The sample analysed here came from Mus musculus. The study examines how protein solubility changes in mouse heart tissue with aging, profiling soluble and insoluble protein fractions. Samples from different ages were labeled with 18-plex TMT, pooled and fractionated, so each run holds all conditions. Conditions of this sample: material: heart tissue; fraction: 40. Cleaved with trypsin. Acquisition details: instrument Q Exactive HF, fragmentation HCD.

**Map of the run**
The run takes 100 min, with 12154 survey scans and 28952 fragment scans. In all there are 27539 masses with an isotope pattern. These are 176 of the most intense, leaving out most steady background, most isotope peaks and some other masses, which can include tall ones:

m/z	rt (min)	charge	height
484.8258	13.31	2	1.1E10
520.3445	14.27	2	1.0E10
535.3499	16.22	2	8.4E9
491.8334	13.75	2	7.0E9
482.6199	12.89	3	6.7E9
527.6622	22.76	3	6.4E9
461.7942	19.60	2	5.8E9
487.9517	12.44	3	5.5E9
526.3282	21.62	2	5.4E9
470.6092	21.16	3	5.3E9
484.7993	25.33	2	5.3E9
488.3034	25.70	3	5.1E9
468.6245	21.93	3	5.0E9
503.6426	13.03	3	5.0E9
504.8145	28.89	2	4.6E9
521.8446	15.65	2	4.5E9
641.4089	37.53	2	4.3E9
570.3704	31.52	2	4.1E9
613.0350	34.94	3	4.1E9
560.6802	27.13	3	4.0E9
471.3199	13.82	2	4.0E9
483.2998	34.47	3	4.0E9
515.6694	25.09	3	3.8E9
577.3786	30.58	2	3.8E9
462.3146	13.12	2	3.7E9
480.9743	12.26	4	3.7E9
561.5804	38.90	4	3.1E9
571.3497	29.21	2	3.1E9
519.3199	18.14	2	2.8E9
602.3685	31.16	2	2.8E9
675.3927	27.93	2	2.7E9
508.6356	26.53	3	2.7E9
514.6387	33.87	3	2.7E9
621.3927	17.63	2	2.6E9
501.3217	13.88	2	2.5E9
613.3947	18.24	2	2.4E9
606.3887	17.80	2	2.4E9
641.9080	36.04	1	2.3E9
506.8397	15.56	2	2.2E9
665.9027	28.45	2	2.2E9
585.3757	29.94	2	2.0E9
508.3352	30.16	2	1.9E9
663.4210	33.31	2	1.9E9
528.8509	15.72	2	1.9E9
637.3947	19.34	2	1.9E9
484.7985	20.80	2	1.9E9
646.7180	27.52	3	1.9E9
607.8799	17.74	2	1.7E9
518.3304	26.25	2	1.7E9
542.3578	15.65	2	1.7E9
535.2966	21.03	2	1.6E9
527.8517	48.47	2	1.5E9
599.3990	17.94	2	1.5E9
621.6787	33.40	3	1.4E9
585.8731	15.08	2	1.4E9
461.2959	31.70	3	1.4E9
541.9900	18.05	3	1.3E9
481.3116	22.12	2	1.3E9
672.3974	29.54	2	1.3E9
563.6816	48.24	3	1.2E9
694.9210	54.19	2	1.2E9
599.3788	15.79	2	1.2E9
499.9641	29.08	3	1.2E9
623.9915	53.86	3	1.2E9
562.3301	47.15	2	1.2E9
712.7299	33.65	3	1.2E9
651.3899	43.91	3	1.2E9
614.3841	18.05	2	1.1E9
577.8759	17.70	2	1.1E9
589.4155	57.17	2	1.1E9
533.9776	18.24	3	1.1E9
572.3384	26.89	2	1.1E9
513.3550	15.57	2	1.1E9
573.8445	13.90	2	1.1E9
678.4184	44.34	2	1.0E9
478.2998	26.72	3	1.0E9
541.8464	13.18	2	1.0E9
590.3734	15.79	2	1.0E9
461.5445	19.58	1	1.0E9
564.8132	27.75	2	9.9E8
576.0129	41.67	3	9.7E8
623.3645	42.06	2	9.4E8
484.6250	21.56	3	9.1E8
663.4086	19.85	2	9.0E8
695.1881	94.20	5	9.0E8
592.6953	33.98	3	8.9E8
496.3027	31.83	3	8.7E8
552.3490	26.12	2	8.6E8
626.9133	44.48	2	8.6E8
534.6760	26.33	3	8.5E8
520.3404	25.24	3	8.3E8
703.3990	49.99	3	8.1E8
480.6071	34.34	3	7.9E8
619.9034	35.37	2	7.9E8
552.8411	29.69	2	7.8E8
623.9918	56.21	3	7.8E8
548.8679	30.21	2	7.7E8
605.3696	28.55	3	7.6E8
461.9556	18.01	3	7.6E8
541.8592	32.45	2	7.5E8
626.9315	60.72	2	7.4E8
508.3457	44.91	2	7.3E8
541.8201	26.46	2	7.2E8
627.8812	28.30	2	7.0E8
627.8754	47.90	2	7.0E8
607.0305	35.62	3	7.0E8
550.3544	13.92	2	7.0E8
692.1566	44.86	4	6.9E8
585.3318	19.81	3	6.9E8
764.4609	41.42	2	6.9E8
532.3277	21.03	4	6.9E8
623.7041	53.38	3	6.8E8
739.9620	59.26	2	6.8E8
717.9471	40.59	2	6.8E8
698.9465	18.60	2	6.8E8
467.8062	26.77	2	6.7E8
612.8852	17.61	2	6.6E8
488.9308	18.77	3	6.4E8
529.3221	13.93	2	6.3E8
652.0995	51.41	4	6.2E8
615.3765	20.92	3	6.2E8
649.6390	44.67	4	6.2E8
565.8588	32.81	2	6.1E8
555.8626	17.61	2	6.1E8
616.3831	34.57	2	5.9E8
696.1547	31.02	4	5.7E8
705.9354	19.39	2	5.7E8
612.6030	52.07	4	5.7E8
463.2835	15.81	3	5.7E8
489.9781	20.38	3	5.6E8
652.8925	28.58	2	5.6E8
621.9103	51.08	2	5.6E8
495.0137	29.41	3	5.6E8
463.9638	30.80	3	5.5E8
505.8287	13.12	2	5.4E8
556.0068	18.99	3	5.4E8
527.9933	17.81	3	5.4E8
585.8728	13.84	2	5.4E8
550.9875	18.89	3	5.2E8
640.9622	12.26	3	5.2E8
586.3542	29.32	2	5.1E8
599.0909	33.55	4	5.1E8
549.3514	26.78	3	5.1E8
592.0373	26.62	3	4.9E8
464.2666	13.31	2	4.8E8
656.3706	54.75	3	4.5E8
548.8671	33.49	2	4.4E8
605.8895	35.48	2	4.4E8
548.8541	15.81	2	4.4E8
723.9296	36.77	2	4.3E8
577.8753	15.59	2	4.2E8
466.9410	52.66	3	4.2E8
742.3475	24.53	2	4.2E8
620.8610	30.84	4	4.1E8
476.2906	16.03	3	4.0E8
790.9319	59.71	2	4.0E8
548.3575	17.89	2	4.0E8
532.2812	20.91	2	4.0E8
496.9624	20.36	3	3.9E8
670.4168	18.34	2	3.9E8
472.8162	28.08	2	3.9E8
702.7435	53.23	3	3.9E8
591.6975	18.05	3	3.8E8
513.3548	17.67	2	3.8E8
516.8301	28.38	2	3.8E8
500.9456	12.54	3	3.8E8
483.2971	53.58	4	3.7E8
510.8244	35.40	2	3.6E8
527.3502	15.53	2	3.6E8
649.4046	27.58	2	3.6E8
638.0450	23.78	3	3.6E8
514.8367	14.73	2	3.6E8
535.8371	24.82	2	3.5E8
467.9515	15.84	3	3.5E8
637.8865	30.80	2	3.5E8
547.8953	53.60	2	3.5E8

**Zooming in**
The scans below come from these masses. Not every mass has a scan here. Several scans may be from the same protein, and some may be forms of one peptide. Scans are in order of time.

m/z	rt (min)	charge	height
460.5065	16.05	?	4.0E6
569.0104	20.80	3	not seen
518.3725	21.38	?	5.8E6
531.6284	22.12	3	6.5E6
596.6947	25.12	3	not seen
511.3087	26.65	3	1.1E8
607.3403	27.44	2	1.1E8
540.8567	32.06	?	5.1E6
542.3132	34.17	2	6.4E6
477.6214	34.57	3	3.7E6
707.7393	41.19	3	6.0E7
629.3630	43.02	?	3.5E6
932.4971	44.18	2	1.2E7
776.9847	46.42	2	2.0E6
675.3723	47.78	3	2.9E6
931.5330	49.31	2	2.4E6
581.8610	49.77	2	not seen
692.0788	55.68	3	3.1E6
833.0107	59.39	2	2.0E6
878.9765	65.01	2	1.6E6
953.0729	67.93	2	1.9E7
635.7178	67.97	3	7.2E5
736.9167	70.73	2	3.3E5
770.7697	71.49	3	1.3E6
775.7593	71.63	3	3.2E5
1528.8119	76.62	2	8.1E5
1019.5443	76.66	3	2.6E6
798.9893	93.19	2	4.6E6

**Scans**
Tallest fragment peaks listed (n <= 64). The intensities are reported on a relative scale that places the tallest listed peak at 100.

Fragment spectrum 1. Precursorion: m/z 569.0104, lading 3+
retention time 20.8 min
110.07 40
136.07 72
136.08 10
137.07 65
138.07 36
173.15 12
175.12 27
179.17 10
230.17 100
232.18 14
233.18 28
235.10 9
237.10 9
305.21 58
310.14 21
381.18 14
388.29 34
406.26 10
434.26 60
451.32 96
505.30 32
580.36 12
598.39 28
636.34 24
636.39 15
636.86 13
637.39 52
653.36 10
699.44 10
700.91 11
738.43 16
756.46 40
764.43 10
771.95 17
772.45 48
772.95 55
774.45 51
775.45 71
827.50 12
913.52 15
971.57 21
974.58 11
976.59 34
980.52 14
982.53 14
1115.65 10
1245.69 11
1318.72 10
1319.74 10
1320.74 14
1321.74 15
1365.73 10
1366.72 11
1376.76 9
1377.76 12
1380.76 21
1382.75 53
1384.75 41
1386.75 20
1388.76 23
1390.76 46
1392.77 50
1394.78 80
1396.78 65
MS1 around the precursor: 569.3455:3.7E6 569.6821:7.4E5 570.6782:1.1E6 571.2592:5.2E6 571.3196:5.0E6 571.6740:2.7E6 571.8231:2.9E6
Annotation: 451.32 [y1]; 434.26 [b1]; 305.21 [tag ion]; 637.39 [y3]; 505.30 [b2]; 636.34 [b3]; 636.39 [y6++]; 580.36 [y2]; 406.26 [a1]
What it could be: {"[+304.2071]-EAMK[+304.2071]GEK[+304.2071]": "confident"}

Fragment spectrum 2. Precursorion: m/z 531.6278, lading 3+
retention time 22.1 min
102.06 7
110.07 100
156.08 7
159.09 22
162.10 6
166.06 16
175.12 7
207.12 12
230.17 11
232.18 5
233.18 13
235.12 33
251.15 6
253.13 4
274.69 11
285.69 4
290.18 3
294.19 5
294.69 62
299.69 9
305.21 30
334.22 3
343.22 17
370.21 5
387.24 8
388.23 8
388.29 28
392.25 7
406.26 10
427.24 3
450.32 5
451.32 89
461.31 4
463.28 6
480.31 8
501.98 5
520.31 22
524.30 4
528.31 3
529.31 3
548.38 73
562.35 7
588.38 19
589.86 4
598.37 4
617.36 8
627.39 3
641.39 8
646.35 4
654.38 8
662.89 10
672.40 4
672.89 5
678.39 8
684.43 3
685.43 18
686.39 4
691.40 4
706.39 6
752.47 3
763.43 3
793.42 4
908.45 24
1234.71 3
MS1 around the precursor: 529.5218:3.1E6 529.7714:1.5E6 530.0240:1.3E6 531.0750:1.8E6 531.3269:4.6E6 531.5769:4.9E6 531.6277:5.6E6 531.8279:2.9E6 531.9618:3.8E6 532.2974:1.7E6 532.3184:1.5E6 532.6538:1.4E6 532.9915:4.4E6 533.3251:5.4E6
Annotation: 110.07 [imm H]; 451.32 [y1]; 294.69 [y2++]; 235.12 [internal PH]; 305.21 [tag ion]; 908.45 [b5]; 159.09 [imm W]; 520.31 [b2]; 588.38 [y2]; 685.43 [y3]; 343.22 [y3++]; 207.12 [internal PH-CO]; 406.26 [b1]; 678.39 [a3]; 706.39 [b3]; 793.42 [b4]
What it could be: {"[+304.2071]-TNWSDPHK[+304.2071]": "confident"}

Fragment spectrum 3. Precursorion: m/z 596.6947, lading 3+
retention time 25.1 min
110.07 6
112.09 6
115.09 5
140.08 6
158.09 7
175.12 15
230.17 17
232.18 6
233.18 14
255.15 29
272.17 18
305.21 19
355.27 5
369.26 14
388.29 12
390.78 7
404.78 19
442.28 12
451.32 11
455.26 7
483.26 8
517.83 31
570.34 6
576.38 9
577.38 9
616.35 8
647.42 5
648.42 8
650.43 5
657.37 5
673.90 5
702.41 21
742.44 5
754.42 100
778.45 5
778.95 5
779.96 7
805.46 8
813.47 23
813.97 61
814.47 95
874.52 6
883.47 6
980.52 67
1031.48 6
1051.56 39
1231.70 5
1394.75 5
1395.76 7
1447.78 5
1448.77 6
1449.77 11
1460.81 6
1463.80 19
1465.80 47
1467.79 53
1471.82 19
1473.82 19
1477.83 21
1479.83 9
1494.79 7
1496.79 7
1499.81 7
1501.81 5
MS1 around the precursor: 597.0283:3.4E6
Annotation: 754.42 [y7]; 980.52 [y9]; 1051.56 [y10]; 517.83 [b4++]; 255.15 [y2-NH3]; 702.41 [b8++]; 404.78 [b2++]; 305.21 [tag ion]; 272.17 [y2]; 175.12 [y1]; 369.26 [b1++]; 442.28 [y4]; 483.26 [internal PSQGL]; 158.09 [y1-NH3]; 570.34 [y5]; 883.47 [y8]; 112.09 [imm R-NH3]; 657.37 [y6]; 673.90 [b7++]
What it could be: {"[+304.2071]-K[+304.2071]APEPSQGLPR": "confident"}

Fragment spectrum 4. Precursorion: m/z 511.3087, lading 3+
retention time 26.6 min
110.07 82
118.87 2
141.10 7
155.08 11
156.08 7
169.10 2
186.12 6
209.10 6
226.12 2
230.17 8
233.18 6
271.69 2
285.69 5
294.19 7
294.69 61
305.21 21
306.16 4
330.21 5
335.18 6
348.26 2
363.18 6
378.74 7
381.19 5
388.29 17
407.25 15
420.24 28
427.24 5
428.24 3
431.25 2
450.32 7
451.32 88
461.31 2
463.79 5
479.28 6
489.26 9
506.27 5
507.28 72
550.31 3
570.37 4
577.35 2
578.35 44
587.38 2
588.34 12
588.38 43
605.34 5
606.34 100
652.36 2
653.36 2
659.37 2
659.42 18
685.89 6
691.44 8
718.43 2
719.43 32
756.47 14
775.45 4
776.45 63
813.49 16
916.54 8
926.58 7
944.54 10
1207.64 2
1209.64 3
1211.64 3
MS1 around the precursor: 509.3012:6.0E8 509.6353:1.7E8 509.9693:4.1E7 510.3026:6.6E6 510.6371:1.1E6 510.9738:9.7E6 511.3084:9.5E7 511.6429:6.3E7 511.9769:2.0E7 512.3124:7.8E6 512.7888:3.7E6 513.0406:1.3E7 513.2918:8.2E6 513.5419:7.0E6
Annotation: 606.34 [b3]; 451.32 [y1]; 110.07 [imm H]; 507.28 [b2]; 776.45 [b5]; 294.69 [y2++]; 578.35 [a3]; 588.38 [y2]; 719.43 [b4]; 420.24 [b1]; 305.21 [tag ion]; 659.42 [y3]; 813.49 [y5]; 407.25 [y5++]; 756.47 [y4]; 588.34 [b3-H2O]; 155.08 [internal GP]; 944.54 [b7]; 489.26 [b2-H2O]; 916.54 [a7]; 691.44 [a4]; 378.74 [y4++]; 926.58 [y6]; 141.10 [internal PA-CO]; 479.28 [a2]; 363.18 [internal GPAH]; 209.10 [internal AH]; 330.21 [y3++]; 463.79 [y6++]; 570.37 [y2-H2O]; 306.16 [internal PAH]; 169.10 [internal PA]; 226.12 [internal GPA]
What it could be: {"[+304.2071]-DSVLGPAHK[+304.2071]": "confident"}

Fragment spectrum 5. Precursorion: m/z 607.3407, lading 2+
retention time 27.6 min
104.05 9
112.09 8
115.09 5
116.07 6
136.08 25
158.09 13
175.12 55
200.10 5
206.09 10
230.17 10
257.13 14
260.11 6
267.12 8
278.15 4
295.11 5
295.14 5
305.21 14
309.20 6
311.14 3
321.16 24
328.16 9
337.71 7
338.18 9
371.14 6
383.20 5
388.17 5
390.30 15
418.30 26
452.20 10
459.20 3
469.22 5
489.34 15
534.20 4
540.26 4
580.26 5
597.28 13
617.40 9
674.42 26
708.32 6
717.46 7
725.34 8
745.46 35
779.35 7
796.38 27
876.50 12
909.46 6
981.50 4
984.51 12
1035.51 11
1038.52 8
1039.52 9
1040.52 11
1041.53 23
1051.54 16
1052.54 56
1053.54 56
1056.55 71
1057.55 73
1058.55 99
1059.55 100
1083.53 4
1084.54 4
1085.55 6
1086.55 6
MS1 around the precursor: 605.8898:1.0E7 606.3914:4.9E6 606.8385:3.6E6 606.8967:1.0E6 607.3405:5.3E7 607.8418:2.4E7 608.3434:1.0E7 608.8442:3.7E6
Annotation: 175.12 [y1]; 745.46 [b5]; 796.38 [y7]; 674.42 [b4]; 418.30 [b1]; 136.08 [imm Y]; 321.16 [y2-NH3]; 489.34 [b2]; 390.30 [a1]; 257.13 [internal AQG]; 305.21 [tag ion]; 158.09 [y1-NH3]; 597.28 [y5]; 876.50 [b6]; 452.20 [y3-NH3]; 104.05 [imm M]; 617.40 [b3]; 338.18 [y2]; 328.16 [internal AQGA]; 112.09 [imm R-NH3]; 725.34 [y6]; 779.35 [y7-NH3]; 717.46 [a5]; 708.32 [y6-NH3]; 260.11 [internal GAM]; 580.26 [y5-NH3]; 388.17 [internal QGAM]; 469.22 [y3]; 540.26 [y4]
What it could be: {"[+304.2071]-IAQGAMYR": "confident"}

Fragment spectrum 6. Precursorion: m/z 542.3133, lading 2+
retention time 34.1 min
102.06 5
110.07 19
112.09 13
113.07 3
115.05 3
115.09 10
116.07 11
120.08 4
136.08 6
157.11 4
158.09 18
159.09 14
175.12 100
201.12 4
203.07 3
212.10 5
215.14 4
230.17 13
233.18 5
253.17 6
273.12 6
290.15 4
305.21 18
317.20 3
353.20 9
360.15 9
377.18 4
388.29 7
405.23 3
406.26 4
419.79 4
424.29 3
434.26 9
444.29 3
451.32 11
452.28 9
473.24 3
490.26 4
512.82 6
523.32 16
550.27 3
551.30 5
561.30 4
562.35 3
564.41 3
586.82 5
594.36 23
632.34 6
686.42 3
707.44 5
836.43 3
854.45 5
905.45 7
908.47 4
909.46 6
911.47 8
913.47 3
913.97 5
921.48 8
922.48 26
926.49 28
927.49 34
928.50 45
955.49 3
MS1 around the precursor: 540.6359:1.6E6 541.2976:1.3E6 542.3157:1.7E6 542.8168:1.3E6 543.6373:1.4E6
Annotation: 175.12 [y1]; 594.36 [b3]; 305.21 [tag ion]; 158.09 [y1-NH3]; 523.32 [b2]; 112.09 [imm R-NH3]; 360.15 [y3-NH3]; 452.28 [b1]; 632.34 [y6]; 273.12 [y2-NH3]; 707.44 [b4]; 120.08 [imm F]; 157.11 [y1-H2O]; 377.18 [y3]; 290.15 [y2]; 490.26 [y4]; 561.30 [y5]; 473.24 [y4-NH3]; 424.29 [a1]
What it could be: {"[+304.2071]-FAALSDR": "confident"}

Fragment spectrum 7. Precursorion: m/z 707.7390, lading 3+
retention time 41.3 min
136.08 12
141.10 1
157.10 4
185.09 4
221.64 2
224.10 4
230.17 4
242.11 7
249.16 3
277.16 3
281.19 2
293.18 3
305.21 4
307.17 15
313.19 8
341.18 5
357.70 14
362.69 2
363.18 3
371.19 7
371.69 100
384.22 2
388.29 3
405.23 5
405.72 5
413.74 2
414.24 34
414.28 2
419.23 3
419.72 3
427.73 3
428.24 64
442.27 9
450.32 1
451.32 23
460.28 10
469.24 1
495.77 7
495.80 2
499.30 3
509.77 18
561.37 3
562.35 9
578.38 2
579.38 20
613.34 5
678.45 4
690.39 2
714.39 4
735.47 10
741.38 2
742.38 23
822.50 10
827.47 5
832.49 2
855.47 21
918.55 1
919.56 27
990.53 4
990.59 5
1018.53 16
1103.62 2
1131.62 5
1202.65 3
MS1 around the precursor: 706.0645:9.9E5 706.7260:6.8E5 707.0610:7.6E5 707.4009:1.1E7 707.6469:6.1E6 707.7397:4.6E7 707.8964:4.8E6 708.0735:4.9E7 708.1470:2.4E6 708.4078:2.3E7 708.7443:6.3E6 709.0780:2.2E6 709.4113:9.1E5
Annotation: 371.69 [b4++]; 428.24 [b5++]; 919.56 [y6]; 451.32 [y1]; 742.38 [b4]; 855.47 [b5]; 579.38 [y2]; 509.77 [b6++]; 1018.53 [b6]; 307.17 [b3++]; 136.08 [imm Y]; 460.28 [y6++]; 735.47 [y4]; 822.50 [y5]; 442.27 [b1]; 562.35 [y2-NH3]; 242.11 [internal PSG]; 1131.62 [b7]; 341.18 [internal PSGV]; 827.47 [a5]; 613.34 [b3]; 990.59 [y7]; 678.45 [y3]; 157.10 [internal GV]; 714.39 [a4]; 990.53 [a6]; 305.21 [tag ion]; 185.09 [internal PS]; 224.10 [internal PSG-H2O]; 499.30 [b2]; 249.16 [internal IY-CO]; 419.72 [b5-NH3++]; 419.23 [b5-H2O++]; 1202.65 [b8]; 561.37 [y2-H2O]; 277.16 [internal IY]; 363.18 [b4-NH3++]; 414.28 [a1]; 495.80 [y7++]; 1103.62 [a7]; 362.69 [b4-H2O++]; 221.64 [b1++]; 469.24 [internal PSGVQ]
What it could be: {"[+304.2071]-HGNEIYIAPSGVQK[+304.2071]": "confident"}

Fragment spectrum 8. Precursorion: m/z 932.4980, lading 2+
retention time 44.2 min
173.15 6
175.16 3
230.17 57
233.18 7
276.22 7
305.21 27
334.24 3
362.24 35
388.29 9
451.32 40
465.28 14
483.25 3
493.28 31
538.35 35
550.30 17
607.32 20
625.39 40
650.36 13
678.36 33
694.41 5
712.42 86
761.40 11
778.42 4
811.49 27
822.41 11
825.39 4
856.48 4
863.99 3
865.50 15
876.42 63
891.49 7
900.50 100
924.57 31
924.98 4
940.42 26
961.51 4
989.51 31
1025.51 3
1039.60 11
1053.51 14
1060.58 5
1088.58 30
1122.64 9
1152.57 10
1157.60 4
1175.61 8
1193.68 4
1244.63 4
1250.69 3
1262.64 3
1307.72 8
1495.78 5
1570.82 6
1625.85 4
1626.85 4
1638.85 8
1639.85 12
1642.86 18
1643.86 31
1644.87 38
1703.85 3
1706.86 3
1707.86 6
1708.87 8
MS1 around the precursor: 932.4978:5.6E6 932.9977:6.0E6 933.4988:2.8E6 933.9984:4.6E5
Annotation: 900.50 [p-CH4SO++]; 712.42 [y4]; 876.42 [b7-CH4SO]; 451.32 [y1]; 625.39 [y3]; 362.24 [b1]; 538.35 [y2]; 678.36 [b5]; 989.51 [b8-CH4SO]; 924.57 [y6]; 493.28 [b2]; 1088.58 [b9-CH4SO]; 305.21 [tag ion]; 811.49 [y5]; 940.42 [b7]; 607.32 [b4]; 550.30 [b3]; 1053.51 [b8]; 465.28 [a2]; 650.36 [a5]; 761.40 [b6-CH4SO]; 1039.60 [y7]; 1152.57 [b9]; 1122.64 [y8-CH4SO]; 1175.61 [b10-CH4SO]; 1307.72 [y11-CH4SO]; 694.41 [y4-H2O]; 825.39 [b6]; 1193.68 [y9-CH4SO]; 1250.69 [y10-CH4SO]; 334.24 [a1]; 1025.51 [a8]; 1262.64 [b11-CH4SO]
What it could be: {"[+304.2071]-GMGGAM[+15.9949]DLVSSSK[+304.2071]": "confident"}

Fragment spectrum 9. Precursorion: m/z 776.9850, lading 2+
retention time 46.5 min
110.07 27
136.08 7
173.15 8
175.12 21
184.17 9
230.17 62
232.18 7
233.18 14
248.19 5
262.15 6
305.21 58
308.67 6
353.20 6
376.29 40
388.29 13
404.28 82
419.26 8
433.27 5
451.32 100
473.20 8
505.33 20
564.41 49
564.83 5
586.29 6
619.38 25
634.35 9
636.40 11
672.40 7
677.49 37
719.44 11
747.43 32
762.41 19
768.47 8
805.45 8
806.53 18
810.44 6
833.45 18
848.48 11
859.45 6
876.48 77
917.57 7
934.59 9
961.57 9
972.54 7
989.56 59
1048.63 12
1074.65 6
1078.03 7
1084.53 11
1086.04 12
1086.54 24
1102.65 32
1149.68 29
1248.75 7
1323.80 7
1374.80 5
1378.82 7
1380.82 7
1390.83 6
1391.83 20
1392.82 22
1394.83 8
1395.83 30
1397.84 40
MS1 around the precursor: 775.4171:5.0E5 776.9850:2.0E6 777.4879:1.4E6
Annotation: 451.32 [y1]; 404.28 [b1]; 876.48 [b5]; 989.56 [b6]; 305.21 [tag ion]; 564.41 [y2]; 376.29 [a1]; 677.49 [y3]; 1102.65 [b7]; 747.43 [b4]; 1149.68 [y7]; 619.38 [b3]; 505.33 [b2]; 806.53 [y4]; 1048.63 [y6]; 848.48 [a5]; 719.44 [a4]; 934.59 [y5]; 961.57 [a6]; 768.47 [p-NH3++]; 473.20 [internal TNQE]; 917.57 [y5-NH3]; 972.54 [b6-NH3]; 1074.65 [a7]; 859.45 [b5-NH3]
What it could be: {"[+304.2071]-VTNQELLK[+304.2071]": "confident"}

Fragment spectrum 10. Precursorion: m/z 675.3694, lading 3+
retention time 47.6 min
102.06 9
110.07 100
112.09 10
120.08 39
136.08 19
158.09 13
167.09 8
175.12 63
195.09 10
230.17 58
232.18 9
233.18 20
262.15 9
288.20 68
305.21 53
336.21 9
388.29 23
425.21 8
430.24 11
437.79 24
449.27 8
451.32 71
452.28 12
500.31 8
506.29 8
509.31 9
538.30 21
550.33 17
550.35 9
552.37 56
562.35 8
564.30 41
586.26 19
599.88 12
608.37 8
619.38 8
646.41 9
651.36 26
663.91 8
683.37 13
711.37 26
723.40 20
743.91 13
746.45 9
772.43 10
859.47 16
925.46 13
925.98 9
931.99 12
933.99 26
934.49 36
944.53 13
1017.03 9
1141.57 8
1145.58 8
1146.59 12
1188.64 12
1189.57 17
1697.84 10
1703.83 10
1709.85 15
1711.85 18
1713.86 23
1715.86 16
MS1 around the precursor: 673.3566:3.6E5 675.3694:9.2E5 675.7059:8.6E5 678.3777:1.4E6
Annotation: 175.12 [y1]; 305.21 [tag ion]; 120.08 [imm F]; 651.36 [y8++]; 538.30 [y4]; 723.40 [b4]; 136.08 [imm Y]; 550.33 [y6++]; 743.91 [b8++]; 925.46 [b6]; 158.09 [y1-NH3]; 452.28 [b1]; 112.09 [imm R-NH3]; 509.31 [b2]; 102.06 [imm E]; 425.21 [y3]; 608.37 [b3]
What it could be: {"[+304.2071]-FGVDSDK[+304.2071]ELSYR": "confident"}

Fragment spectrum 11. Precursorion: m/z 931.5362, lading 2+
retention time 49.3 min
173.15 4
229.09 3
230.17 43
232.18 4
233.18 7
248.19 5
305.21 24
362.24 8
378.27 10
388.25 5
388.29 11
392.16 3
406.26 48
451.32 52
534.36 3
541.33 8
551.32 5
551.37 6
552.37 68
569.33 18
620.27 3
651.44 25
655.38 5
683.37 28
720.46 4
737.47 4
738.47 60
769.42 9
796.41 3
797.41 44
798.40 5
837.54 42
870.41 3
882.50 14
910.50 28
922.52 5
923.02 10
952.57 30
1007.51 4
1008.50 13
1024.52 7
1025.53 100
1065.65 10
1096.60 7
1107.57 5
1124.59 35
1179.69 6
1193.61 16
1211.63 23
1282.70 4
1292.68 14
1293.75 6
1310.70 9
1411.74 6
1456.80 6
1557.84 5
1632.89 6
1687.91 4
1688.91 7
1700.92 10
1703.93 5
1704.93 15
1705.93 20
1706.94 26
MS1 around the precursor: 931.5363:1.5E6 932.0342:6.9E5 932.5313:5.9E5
Annotation: 1025.53 [b6]; 552.37 [y2]; 738.47 [y4]; 451.32 [y1]; 406.26 [b1]; 797.41 [b4]; 837.54 [y5]; 1124.59 [b7]; 952.57 [y6]; 683.37 [b3]; 910.50 [b5]; 651.44 [y3]; 305.21 [tag ion]; 1211.63 [b8]; 569.33 [b2]; 1193.61 [b8-H2O]; 882.50 [a5]; 1292.68 [b9-H2O]; 1008.50 [b6-NH3]; 378.27 [a1]; 923.02 [p-NH3++]; 1065.65 [y7]; 769.42 [a4]; 1310.70 [b9]; 541.33 [a2]; 1096.60 [a7]; 1179.69 [y8]; 1411.74 [b10]; 1456.80 [y10]; 1293.75 [y9]; 551.32 [b2-H2O]; 655.38 [a3]; 922.52 [p-H2O++]; 1107.57 [b7-NH3]; 1282.70 [a9]; 720.46 [y4-H2O]; 1007.51 [b6-H2O]; 534.36 [y2-H2O]; 229.09 [internal NN]; 392.16 [internal YNN]
What it could be: {"[+304.2071]-TYNNLDVSVTK[+304.2071]": "confident"}

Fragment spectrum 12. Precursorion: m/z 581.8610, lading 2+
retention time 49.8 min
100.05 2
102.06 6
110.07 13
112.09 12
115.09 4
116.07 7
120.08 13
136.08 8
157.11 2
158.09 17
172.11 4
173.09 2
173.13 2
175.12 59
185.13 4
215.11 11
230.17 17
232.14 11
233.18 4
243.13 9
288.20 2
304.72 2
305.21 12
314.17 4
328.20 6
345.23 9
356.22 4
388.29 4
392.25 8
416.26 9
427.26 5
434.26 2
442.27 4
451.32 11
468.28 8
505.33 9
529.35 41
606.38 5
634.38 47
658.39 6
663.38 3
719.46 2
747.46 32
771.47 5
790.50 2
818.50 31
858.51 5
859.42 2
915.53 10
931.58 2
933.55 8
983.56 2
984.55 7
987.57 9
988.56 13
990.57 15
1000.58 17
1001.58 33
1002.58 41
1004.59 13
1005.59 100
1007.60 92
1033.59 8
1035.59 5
Annotation: 175.12 [y1]; 634.38 [b3]; 529.35 [y5]; 747.46 [b4]; 818.50 [b5]; 158.09 [y1-NH3]; 305.21 [tag ion]; 112.09 [imm R-NH3]; 215.11 [y2-NH3]; 232.14 [y2]; 416.26 [y4]; 345.23 [y3]; 505.33 [b2]; 392.25 [b1]; 658.39 [y6]; 328.20 [y3-NH3]; 102.06 [imm E]; 606.38 [a3]; 771.47 [y7]; 427.26 [internal LELA]; 314.17 [internal ELA]; 356.22 [internal LEL]; 790.50 [a5]; 931.58 [b6]; 719.46 [a4]; 157.11 [y1-H2O]
What it could be: {"[+304.2071]-SLELAIGR": "confident"}

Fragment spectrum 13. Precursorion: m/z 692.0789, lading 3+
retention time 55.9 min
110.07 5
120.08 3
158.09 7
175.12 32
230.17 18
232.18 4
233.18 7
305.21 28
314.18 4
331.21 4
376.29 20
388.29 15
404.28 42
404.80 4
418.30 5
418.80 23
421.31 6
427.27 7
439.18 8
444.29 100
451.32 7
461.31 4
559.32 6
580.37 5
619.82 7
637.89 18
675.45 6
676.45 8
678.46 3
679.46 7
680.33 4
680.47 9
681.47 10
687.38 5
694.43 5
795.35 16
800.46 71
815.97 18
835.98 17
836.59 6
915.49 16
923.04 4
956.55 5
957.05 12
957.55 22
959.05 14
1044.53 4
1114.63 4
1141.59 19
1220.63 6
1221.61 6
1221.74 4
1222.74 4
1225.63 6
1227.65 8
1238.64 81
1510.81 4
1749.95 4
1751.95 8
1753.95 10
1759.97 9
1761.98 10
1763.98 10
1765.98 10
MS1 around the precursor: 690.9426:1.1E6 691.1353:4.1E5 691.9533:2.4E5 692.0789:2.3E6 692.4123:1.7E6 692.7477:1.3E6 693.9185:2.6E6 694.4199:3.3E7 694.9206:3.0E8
Annotation: 444.29 [y4]; 1238.64 [y11]; 800.46 [y7]; 404.28 [b1]; 175.12 [y1]; 305.21 [tag ion]; 418.80 [b2++]; 376.29 [a1]; 1141.59 [y10]; 637.89 [b6++]; 815.97 [b9++]; 835.98 [y12++]; 915.49 [y8]; 439.18 [internal PPED]; 619.82 [y11++]; 158.09 [y1-NH3]; 427.27 [y4-NH3]; 1221.61 [y11-NH3]; 1220.63 [y11-H2O]; 836.59 [b2]; 559.32 [y5]; 687.38 [y6]; 580.37 [b5++]; 694.43 [b7++]; 331.21 [y3]; 314.18 [y3-NH3]; 1044.53 [y9]; 680.33 [internal PPEDLQ]
What it could be: {"[+304.2071]-VK[+304.2071]PPEDLQDLGVR": "confident"}

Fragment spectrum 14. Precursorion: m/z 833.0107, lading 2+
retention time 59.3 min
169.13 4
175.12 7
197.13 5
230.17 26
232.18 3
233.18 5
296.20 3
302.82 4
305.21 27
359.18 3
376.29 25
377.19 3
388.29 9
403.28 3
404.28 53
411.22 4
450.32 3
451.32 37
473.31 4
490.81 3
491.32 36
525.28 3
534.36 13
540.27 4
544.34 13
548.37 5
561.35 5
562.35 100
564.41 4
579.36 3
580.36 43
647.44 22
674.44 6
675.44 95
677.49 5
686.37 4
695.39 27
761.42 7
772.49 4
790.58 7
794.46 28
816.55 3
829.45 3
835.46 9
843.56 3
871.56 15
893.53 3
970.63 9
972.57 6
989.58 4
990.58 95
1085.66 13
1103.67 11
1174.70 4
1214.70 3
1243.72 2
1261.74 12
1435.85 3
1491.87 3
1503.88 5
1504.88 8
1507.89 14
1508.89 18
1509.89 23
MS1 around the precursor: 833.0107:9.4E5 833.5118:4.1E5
Annotation: 562.35 [b3]; 675.44 [b4]; 990.58 [y6]; 404.28 [b1]; 580.36 [y2]; 451.32 [y1]; 491.32 [b2]; 794.46 [y4]; 695.39 [y3]; 305.21 [tag ion]; 376.29 [a1]; 647.44 [a4]; 871.56 [b6]; 534.36 [a3]; 544.34 [b3-H2O]; 1085.66 [b8]; 1261.74 [y9]; 1103.67 [y7]; 970.63 [b7]; 972.57 [y6-H2O]; 197.13 [internal PV]; 411.22 [internal PVVD]; 772.49 [b5]; 1174.70 [y8]; 540.27 [internal PVVDE]; 169.13 [internal PV-CO]; 473.31 [b2-H2O]; 1214.70 [b9]; 893.53 [y5]; 843.56 [a6]; 296.20 [internal PVV]; 1243.72 [y9-H2O]
What it could be: {"[+304.2071]-VSALPVVDEK[+304.2071]": "confident"}

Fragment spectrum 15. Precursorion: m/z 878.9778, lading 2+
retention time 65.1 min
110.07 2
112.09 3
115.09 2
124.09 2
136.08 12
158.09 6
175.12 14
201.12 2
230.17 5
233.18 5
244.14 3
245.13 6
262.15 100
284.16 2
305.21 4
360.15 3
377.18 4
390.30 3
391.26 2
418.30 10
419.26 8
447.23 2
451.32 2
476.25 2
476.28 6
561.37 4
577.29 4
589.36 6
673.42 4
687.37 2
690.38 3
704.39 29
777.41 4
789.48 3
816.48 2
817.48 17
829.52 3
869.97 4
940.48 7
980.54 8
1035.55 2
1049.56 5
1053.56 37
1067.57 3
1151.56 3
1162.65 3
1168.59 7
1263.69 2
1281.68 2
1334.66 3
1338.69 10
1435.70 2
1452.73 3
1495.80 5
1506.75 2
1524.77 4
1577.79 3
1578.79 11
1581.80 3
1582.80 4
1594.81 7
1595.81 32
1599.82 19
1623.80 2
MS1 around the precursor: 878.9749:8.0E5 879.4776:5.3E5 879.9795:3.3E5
Annotation: 262.15 [y2]; 1053.56 [y9]; 704.39 [b4]; 817.48 [b5]; 175.12 [y1]; 136.08 [imm Y]; 1338.69 [y12]; 419.26 [b1]; 980.54 [b6]; 940.48 [y8]; 1168.59 [y10]; 245.13 [y2-NH3]; 589.36 [b3]; 476.28 [b2]; 158.09 [y1-NH3]; 1495.80 [b11]; 1049.56 [b7-H2O]; 777.41 [y7]; 561.37 [a3]; 577.29 [y5]; 305.21 [tag ion]; 869.97 [p-H2O++]; 377.18 [y3]; 1067.57 [b7]; 690.38 [y6]; 112.09 [imm R-NH3]; 360.15 [y3-NH3]; 789.48 [a5]; 1162.65 [b8-H2O]; 1151.56 [y10-NH3]; 244.14 [y2-H2O]; 391.26 [a1]; 687.37 [b4-NH3]; 1263.69 [b9-H2O]; 201.12 [internal SL]; 476.25 [y4]; 1035.55 [y9-H2O]
What it could be: {"[+304.2071]-NGIDIYSLTVDSR": "confident"}

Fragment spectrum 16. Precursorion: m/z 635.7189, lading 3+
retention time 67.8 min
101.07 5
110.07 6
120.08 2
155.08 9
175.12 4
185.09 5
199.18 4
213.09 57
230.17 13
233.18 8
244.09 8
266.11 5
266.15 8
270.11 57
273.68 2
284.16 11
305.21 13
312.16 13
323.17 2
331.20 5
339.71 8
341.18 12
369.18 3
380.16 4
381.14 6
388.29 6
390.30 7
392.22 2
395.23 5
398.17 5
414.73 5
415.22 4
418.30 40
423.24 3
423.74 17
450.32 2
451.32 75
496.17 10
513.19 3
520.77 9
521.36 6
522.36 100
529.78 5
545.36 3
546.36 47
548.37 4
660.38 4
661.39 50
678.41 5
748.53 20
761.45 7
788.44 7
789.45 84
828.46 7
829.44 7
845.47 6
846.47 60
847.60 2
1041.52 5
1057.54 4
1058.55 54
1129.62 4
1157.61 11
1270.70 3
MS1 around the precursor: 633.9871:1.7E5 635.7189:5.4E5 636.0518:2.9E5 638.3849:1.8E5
Annotation: 522.36 [y2]; 789.45 [b4]; 451.32 [y1]; 846.47 [b5]; 213.09 [internal PD]; 270.11 [internal GPD]; 1058.55 [b7]; 661.39 [b3]; 546.36 [b2]; 418.30 [b1]; 748.53 [y4]; 305.21 [tag ion]; 312.16 [internal PDV]; 1157.61 [b8]; 155.08 [internal GP]; 244.09 [internal QD]; 828.46 [b5-H2O]; 829.44 [b5-NH3]; 761.45 [a4]; 390.30 [a1]; 101.07 [imm Q]; 1041.52 [b7-NH3]; 398.17 [internal DQGP]; 185.09 [internal PD-CO]; 1129.62 [a8]; 1270.70 [b9]; 369.18 [internal GPDV]; 847.60 [y5]
What it could be: {"[+304.2071]-LQDQGPDVLLAK[+304.2071]": "confident"}

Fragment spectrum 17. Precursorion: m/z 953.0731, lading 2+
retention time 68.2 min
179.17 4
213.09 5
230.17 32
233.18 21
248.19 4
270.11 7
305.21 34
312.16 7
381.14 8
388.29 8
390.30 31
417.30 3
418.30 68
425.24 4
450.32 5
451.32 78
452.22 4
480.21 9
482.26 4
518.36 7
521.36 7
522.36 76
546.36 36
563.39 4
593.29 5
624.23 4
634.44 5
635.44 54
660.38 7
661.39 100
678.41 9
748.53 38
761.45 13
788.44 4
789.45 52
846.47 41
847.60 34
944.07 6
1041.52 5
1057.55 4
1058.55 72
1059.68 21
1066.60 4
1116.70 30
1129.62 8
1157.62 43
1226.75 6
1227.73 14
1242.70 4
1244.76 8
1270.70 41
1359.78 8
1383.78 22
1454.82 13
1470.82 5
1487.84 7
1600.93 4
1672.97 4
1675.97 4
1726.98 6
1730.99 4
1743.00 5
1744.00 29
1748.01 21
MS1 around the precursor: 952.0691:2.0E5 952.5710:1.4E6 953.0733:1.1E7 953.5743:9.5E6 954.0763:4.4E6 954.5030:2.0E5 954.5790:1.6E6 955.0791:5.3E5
Same neutral mass as scan 16, in a different charge state and at about the same time. Recurring here: that scan's b5, b7, b8, b9, y1, y2, y4 and y5.
Annotation: 661.39 [b3]; 451.32 [y1]; 522.36 [y2]; 1058.55 [b7]; 418.30 [b1]; 635.44 [y3]; 789.45 [b4]; 1157.62 [b8]; 1270.70 [b9]; 846.47 [b5]; 748.53 [y4]; 546.36 [b2]; 305.21 [tag ion]; 847.60 [y5]; 390.30 [a1]; 1116.70 [y8]; 1383.78 [b10]; 1059.68 [y7]; 1227.73 [y9-NH3]; 761.45 [a4]; 1454.82 [b11]; 1129.62 [a8]; 1244.76 [y9]; 1359.78 [y10]; 312.16 [internal PDV]; 270.11 [internal GPD]; 1487.84 [y11]; 518.36 [a2]; 1226.75 [y9-H2O]; 944.07 [p-H2O++]; 1041.52 [b7-NH3]; 1470.82 [y11-NH3]; 213.09 [internal PD]; 1242.70 [a9]; 425.24 [internal PDVL]
What it could be: {"[+304.2071]-LQDQGPDVLLAK[+304.2071]": "confident"}

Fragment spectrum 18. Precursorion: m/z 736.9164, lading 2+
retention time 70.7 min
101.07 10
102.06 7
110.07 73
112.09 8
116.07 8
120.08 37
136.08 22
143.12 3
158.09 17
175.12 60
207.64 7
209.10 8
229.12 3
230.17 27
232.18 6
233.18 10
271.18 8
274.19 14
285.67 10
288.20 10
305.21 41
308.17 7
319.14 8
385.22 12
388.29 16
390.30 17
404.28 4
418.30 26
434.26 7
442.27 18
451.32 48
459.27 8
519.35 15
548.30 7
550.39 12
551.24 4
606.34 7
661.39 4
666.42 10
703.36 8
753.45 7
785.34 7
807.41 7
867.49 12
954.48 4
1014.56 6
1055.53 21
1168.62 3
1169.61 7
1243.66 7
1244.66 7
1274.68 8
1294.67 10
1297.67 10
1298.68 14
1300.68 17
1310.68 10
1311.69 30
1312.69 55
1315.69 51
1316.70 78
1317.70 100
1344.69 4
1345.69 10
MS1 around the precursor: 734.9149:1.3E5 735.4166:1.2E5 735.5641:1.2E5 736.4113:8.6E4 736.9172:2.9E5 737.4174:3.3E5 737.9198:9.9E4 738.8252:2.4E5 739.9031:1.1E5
Annotation: 175.12 [y1]; 305.21 [tag ion]; 120.08 [imm F]; 418.30 [b1]; 1055.53 [y9]; 390.30 [a1]; 158.09 [y1-NH3]; 519.35 [b2]; 867.49 [b5]; 385.22 [y3-NH3]; 666.42 [b3]; 288.20 [y2]; 271.18 [y2-NH3]; 703.36 [y6-NH3]; 459.27 [y4]; 319.14 [internal NFG]; 112.09 [imm R-NH3]; 606.34 [y5]; 753.45 [b4]; 807.41 [y7]; 1014.56 [b6]; 954.48 [y8]
What it could be: {"[+304.2071]-LTFSNFGNLR": "confident"}

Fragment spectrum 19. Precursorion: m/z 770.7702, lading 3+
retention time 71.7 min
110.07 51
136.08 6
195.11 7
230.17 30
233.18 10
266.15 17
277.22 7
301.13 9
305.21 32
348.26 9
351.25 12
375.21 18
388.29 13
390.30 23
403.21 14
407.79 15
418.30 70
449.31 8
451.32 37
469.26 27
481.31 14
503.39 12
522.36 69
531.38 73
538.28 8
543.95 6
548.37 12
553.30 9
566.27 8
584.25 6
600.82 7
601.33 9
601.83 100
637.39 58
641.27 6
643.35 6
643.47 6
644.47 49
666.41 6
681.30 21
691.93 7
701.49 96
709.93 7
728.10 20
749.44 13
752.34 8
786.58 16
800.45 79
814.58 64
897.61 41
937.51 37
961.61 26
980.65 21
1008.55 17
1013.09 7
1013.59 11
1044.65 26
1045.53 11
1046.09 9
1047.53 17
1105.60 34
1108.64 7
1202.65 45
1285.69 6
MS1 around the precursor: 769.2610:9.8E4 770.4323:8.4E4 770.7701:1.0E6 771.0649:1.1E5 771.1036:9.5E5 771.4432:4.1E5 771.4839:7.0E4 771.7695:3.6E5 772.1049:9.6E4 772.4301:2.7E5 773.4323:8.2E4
Annotation: 601.83 [y8++]; 701.49 [b4]; 800.45 [y4]; 531.38 [b2]; 418.30 [b1]; 522.36 [y2]; 814.58 [b5]; 637.39 [y3]; 110.07 [imm H]; 644.47 [b3]; 1202.65 [y8]; 897.61 [b6-CH4SO]; 937.51 [y5]; 451.32 [y1]; 1105.60 [y7]; 305.21 [tag ion]; 469.26 [y5++]; 1044.65 [b7-CH4SO]; 961.61 [b6]; 390.30 [a1]; 681.30 [internal PPAHYD]; 266.15 [internal PPA]; 1008.55 [y6]; 786.58 [a5]; 403.21 [internal PPAH]; 749.44 [p-CH4SO+++]; 503.39 [a2]; 301.13 [internal HY]; 553.30 [y7++]; 566.27 [internal PPAHY]; 195.11 [internal PP]; 1108.64 [b7]; 1285.69 [y9-CH4SO]; 584.25 [internal PAHYD]; 136.08 [imm Y]
What it could be: {"[+304.2071]-LILGLM[+15.9949]M[+15.9949]PPAHYDAK[+304.2071]": "confident"}

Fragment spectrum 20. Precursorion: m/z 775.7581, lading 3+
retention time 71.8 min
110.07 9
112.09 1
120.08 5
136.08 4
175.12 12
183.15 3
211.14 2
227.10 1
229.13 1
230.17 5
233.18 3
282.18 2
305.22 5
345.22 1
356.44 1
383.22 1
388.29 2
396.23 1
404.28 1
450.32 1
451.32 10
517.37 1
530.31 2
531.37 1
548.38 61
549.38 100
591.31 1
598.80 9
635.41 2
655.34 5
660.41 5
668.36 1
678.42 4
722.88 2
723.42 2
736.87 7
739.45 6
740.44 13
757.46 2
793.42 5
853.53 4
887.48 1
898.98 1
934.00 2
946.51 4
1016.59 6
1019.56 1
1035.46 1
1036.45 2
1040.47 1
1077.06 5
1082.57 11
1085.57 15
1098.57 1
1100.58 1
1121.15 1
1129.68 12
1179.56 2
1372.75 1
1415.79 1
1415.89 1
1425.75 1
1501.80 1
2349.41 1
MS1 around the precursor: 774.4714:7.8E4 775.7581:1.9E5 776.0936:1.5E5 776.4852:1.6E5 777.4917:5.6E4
Annotation: 740.44 [y7]; 175.12 [y1]; 1129.68 [y10]; 598.80 [b7++]; 736.87 [b9++]; 1016.59 [y9]; 793.42 [b10++]; 655.34 [b8++]; 120.08 [imm F]; 305.22 [tag ion]; 853.53 [y8]; 136.08 [imm Y]; 946.51 [y16++]; 934.00 [b13++]; 530.31 [y5]; 282.18 [internal PIA]; 723.42 [y7-NH3]; 1179.56 [b7-NH3]; 1501.80 [y13]; 396.23 [internal PIAN]; 1372.75 [y12]; 345.22 [y3]; 668.36 [b3]; 112.09 [imm R-NH3]; 229.13 [y2-NH3]
What it could be: {"[+304.2071]-ESFREQDIYLPIANVAR": "confident"}

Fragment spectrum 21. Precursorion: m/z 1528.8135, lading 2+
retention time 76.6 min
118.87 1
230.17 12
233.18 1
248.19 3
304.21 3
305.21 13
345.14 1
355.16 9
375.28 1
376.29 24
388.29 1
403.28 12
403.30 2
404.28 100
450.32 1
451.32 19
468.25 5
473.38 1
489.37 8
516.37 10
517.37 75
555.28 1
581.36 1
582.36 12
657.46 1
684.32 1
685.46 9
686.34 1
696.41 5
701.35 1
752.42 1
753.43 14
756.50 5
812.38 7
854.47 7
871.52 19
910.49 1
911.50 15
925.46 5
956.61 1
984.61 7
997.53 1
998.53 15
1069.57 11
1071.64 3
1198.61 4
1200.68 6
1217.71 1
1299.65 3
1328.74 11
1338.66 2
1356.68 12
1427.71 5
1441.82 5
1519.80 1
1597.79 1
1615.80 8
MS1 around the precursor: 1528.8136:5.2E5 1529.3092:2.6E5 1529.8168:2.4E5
Annotation: 404.28 [b1]; 517.37 [b2]; 376.29 [a1]; 451.32 [y1]; 871.52 [b6]; 911.50 [y6]; 998.53 [y7]; 753.43 [y4]; 305.21 [tag ion]; 582.36 [y2]; 1356.68 [y11]; 1069.57 [y8]; 1328.74 [b10]; 355.16 [internal PAAD]; 685.46 [b4]; 1615.80 [y14]; 489.37 [a2]; 984.61 [b7]; 854.47 [y5]; 1200.68 [b9]; 1441.82 [b11]; 468.25 [internal PAADL]; 1427.71 [y12]; 756.50 [b5]; 696.41 [y3]; 1198.61 [y9]; 1071.64 [b8]; 1299.65 [y10]; 1338.66 [y11-H2O]; 657.46 [a4]; 1597.79 [y14-H2O]; 1519.80 [p-H2O++]; 555.28 [internal PAADLS]; 345.14 [internal SEQ]; 956.61 [a7]
What it could be: {"[+304.2071]-VIPAADLSEQISTAGTEASGTGNMK[+304.2071]": "confident"}

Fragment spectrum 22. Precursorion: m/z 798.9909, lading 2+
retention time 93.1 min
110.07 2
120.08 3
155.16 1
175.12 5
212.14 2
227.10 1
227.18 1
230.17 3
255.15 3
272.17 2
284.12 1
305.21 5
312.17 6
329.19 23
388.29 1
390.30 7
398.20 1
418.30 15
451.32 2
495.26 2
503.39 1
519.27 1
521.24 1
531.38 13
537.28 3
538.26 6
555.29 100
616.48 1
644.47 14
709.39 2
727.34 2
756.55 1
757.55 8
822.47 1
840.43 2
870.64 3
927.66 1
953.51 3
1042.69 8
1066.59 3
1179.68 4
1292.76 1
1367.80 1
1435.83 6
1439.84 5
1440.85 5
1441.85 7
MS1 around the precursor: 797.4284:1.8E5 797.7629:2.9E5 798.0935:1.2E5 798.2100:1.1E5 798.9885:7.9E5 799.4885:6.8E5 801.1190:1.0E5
Annotation: 555.29 [y5]; 329.19 [y3]; 418.30 [b1]; 644.47 [b3]; 531.38 [b2]; 757.55 [b4]; 1042.69 [b7]; 390.30 [a1]; 538.26 [y5-NH3]; 312.17 [y3-NH3]; 305.21 [tag ion]; 175.12 [y1]; 1179.68 [y11]; 255.15 [y2-NH3]; 1066.59 [y10]; 537.28 [y5-H2O]; 870.64 [b5]; 953.51 [y9]; 840.43 [y8]; 727.34 [y7]; 272.17 [y2]; 616.48 [a3]; 227.10 [internal PE]; 284.12 [internal PEG]; 927.66 [b6]; 227.18 [internal LL]; 503.39 [a2]
What it could be: {"[+304.2071]-LLLLIGDPEGPR": "confident"}

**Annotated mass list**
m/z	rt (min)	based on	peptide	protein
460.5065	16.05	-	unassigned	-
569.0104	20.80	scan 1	[+304.2071]-EAMK[+304.2071]GEK[+304.2071]	Nfyb
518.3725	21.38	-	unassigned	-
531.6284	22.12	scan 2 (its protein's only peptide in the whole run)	[+304.2071]-TNWSDPHK[+304.2071]	Dcxr (rests on one peptide)
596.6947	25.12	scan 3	[+304.2071]-K[+304.2071]APEPSQGLPR	Abcc8
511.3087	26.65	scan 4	[+304.2071]-DSVLGPAHK[+304.2071]	Col6a6
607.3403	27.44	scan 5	[+304.2071]-IAQGAMYR	Anxa6
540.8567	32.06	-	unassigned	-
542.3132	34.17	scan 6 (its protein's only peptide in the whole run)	[+304.2071]-FAALSDR	Ankzf1 (rests on one peptide)
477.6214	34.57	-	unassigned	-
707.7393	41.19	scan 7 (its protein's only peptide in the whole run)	[+304.2071]-HGNEIYIAPSGVQK[+304.2071]	Apip (rests on one peptide)
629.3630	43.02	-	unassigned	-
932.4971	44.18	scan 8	[+304.2071]-GMGGAM[+15.9949]DLVSSSK[+304.2071]	Oxct1
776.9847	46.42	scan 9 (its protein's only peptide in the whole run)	[+304.2071]-VTNQELLK[+304.2071]	Tmem214 (rests on one peptide)
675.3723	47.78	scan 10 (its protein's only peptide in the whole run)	[+304.2071]-FGVDSDK[+304.2071]ELSYR	Ccnt1 (rests on one peptide)
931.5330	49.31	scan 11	[+304.2071]-TYNNLDVSVTK[+304.2071]	Prkag1
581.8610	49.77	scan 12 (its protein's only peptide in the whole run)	[+304.2071]-SLELAIGR	Cyfip1 (rests on one peptide)
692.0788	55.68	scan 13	[+304.2071]-VK[+304.2071]PPEDLQDLGVR	Abcc8
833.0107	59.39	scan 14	[+304.2071]-VSALPVVDEK[+304.2071]	Prkag1
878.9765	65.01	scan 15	[+304.2071]-NGIDIYSLTVDSR	Itih4
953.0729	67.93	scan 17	[+304.2071]-LQDQGPDVLLAK[+304.2071]	Itih4
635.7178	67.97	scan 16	[+304.2071]-LQDQGPDVLLAK[+304.2071]	Itih4
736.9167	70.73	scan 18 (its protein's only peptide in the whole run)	[+304.2071]-LTFSNFGNLR	Ppfibp1 (rests on one peptide)
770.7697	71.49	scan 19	[+304.2071]-LILGLM[+15.9949]M[+15.9949]PPAHYDAK[+304.2071]	Anxa6
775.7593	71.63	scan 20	[+304.2071]-ESFREQDIYLPIANVAR	Nfyb
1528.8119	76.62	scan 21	[+304.2071]-VIPAADLSEQISTAGTEASGTGNMK[+304.2071]	Pygm
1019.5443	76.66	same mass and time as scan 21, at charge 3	[+304.2071]-VIPAADLSEQISTAGTEASGTGNMK[+304.2071]	Pygm
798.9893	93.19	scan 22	[+304.2071]-LLLLIGDPEGPR	Sgca

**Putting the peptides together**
- Scans 1 and 20: 2 peptides of Nuclear transcription factor Y subunit beta (Nfyb, P63139). These scans cover residues 50-66 and 143-149 of its 207 residues.
- Scans 3 and 13: 2 peptides of ATP-binding cassette sub-family C member 8 (Abcc8, B2RUS7). These scans cover residues 204-216 and 954-964 of its 1588 residues.
- Scans 5 and 19: 2 peptides of Annexin A6 (Anxa6, P14824). These scans cover residues 4-11 and 428-442 of its 673 residues.
- Scans 11 and 14: 2 peptides of 5'-AMP-activated protein kinase subunit gamma-1 (Prkag1, O54950). These scans cover residues 224-233 and 253-263 of its 330 residues.
- Scans 15, 16 and 17: 2 peptides of Inter alpha-trypsin inhibitor, heavy chain 4 (Itih4, A6X935). These scans cover residues 31-43 and 497-508 of its 942 residues.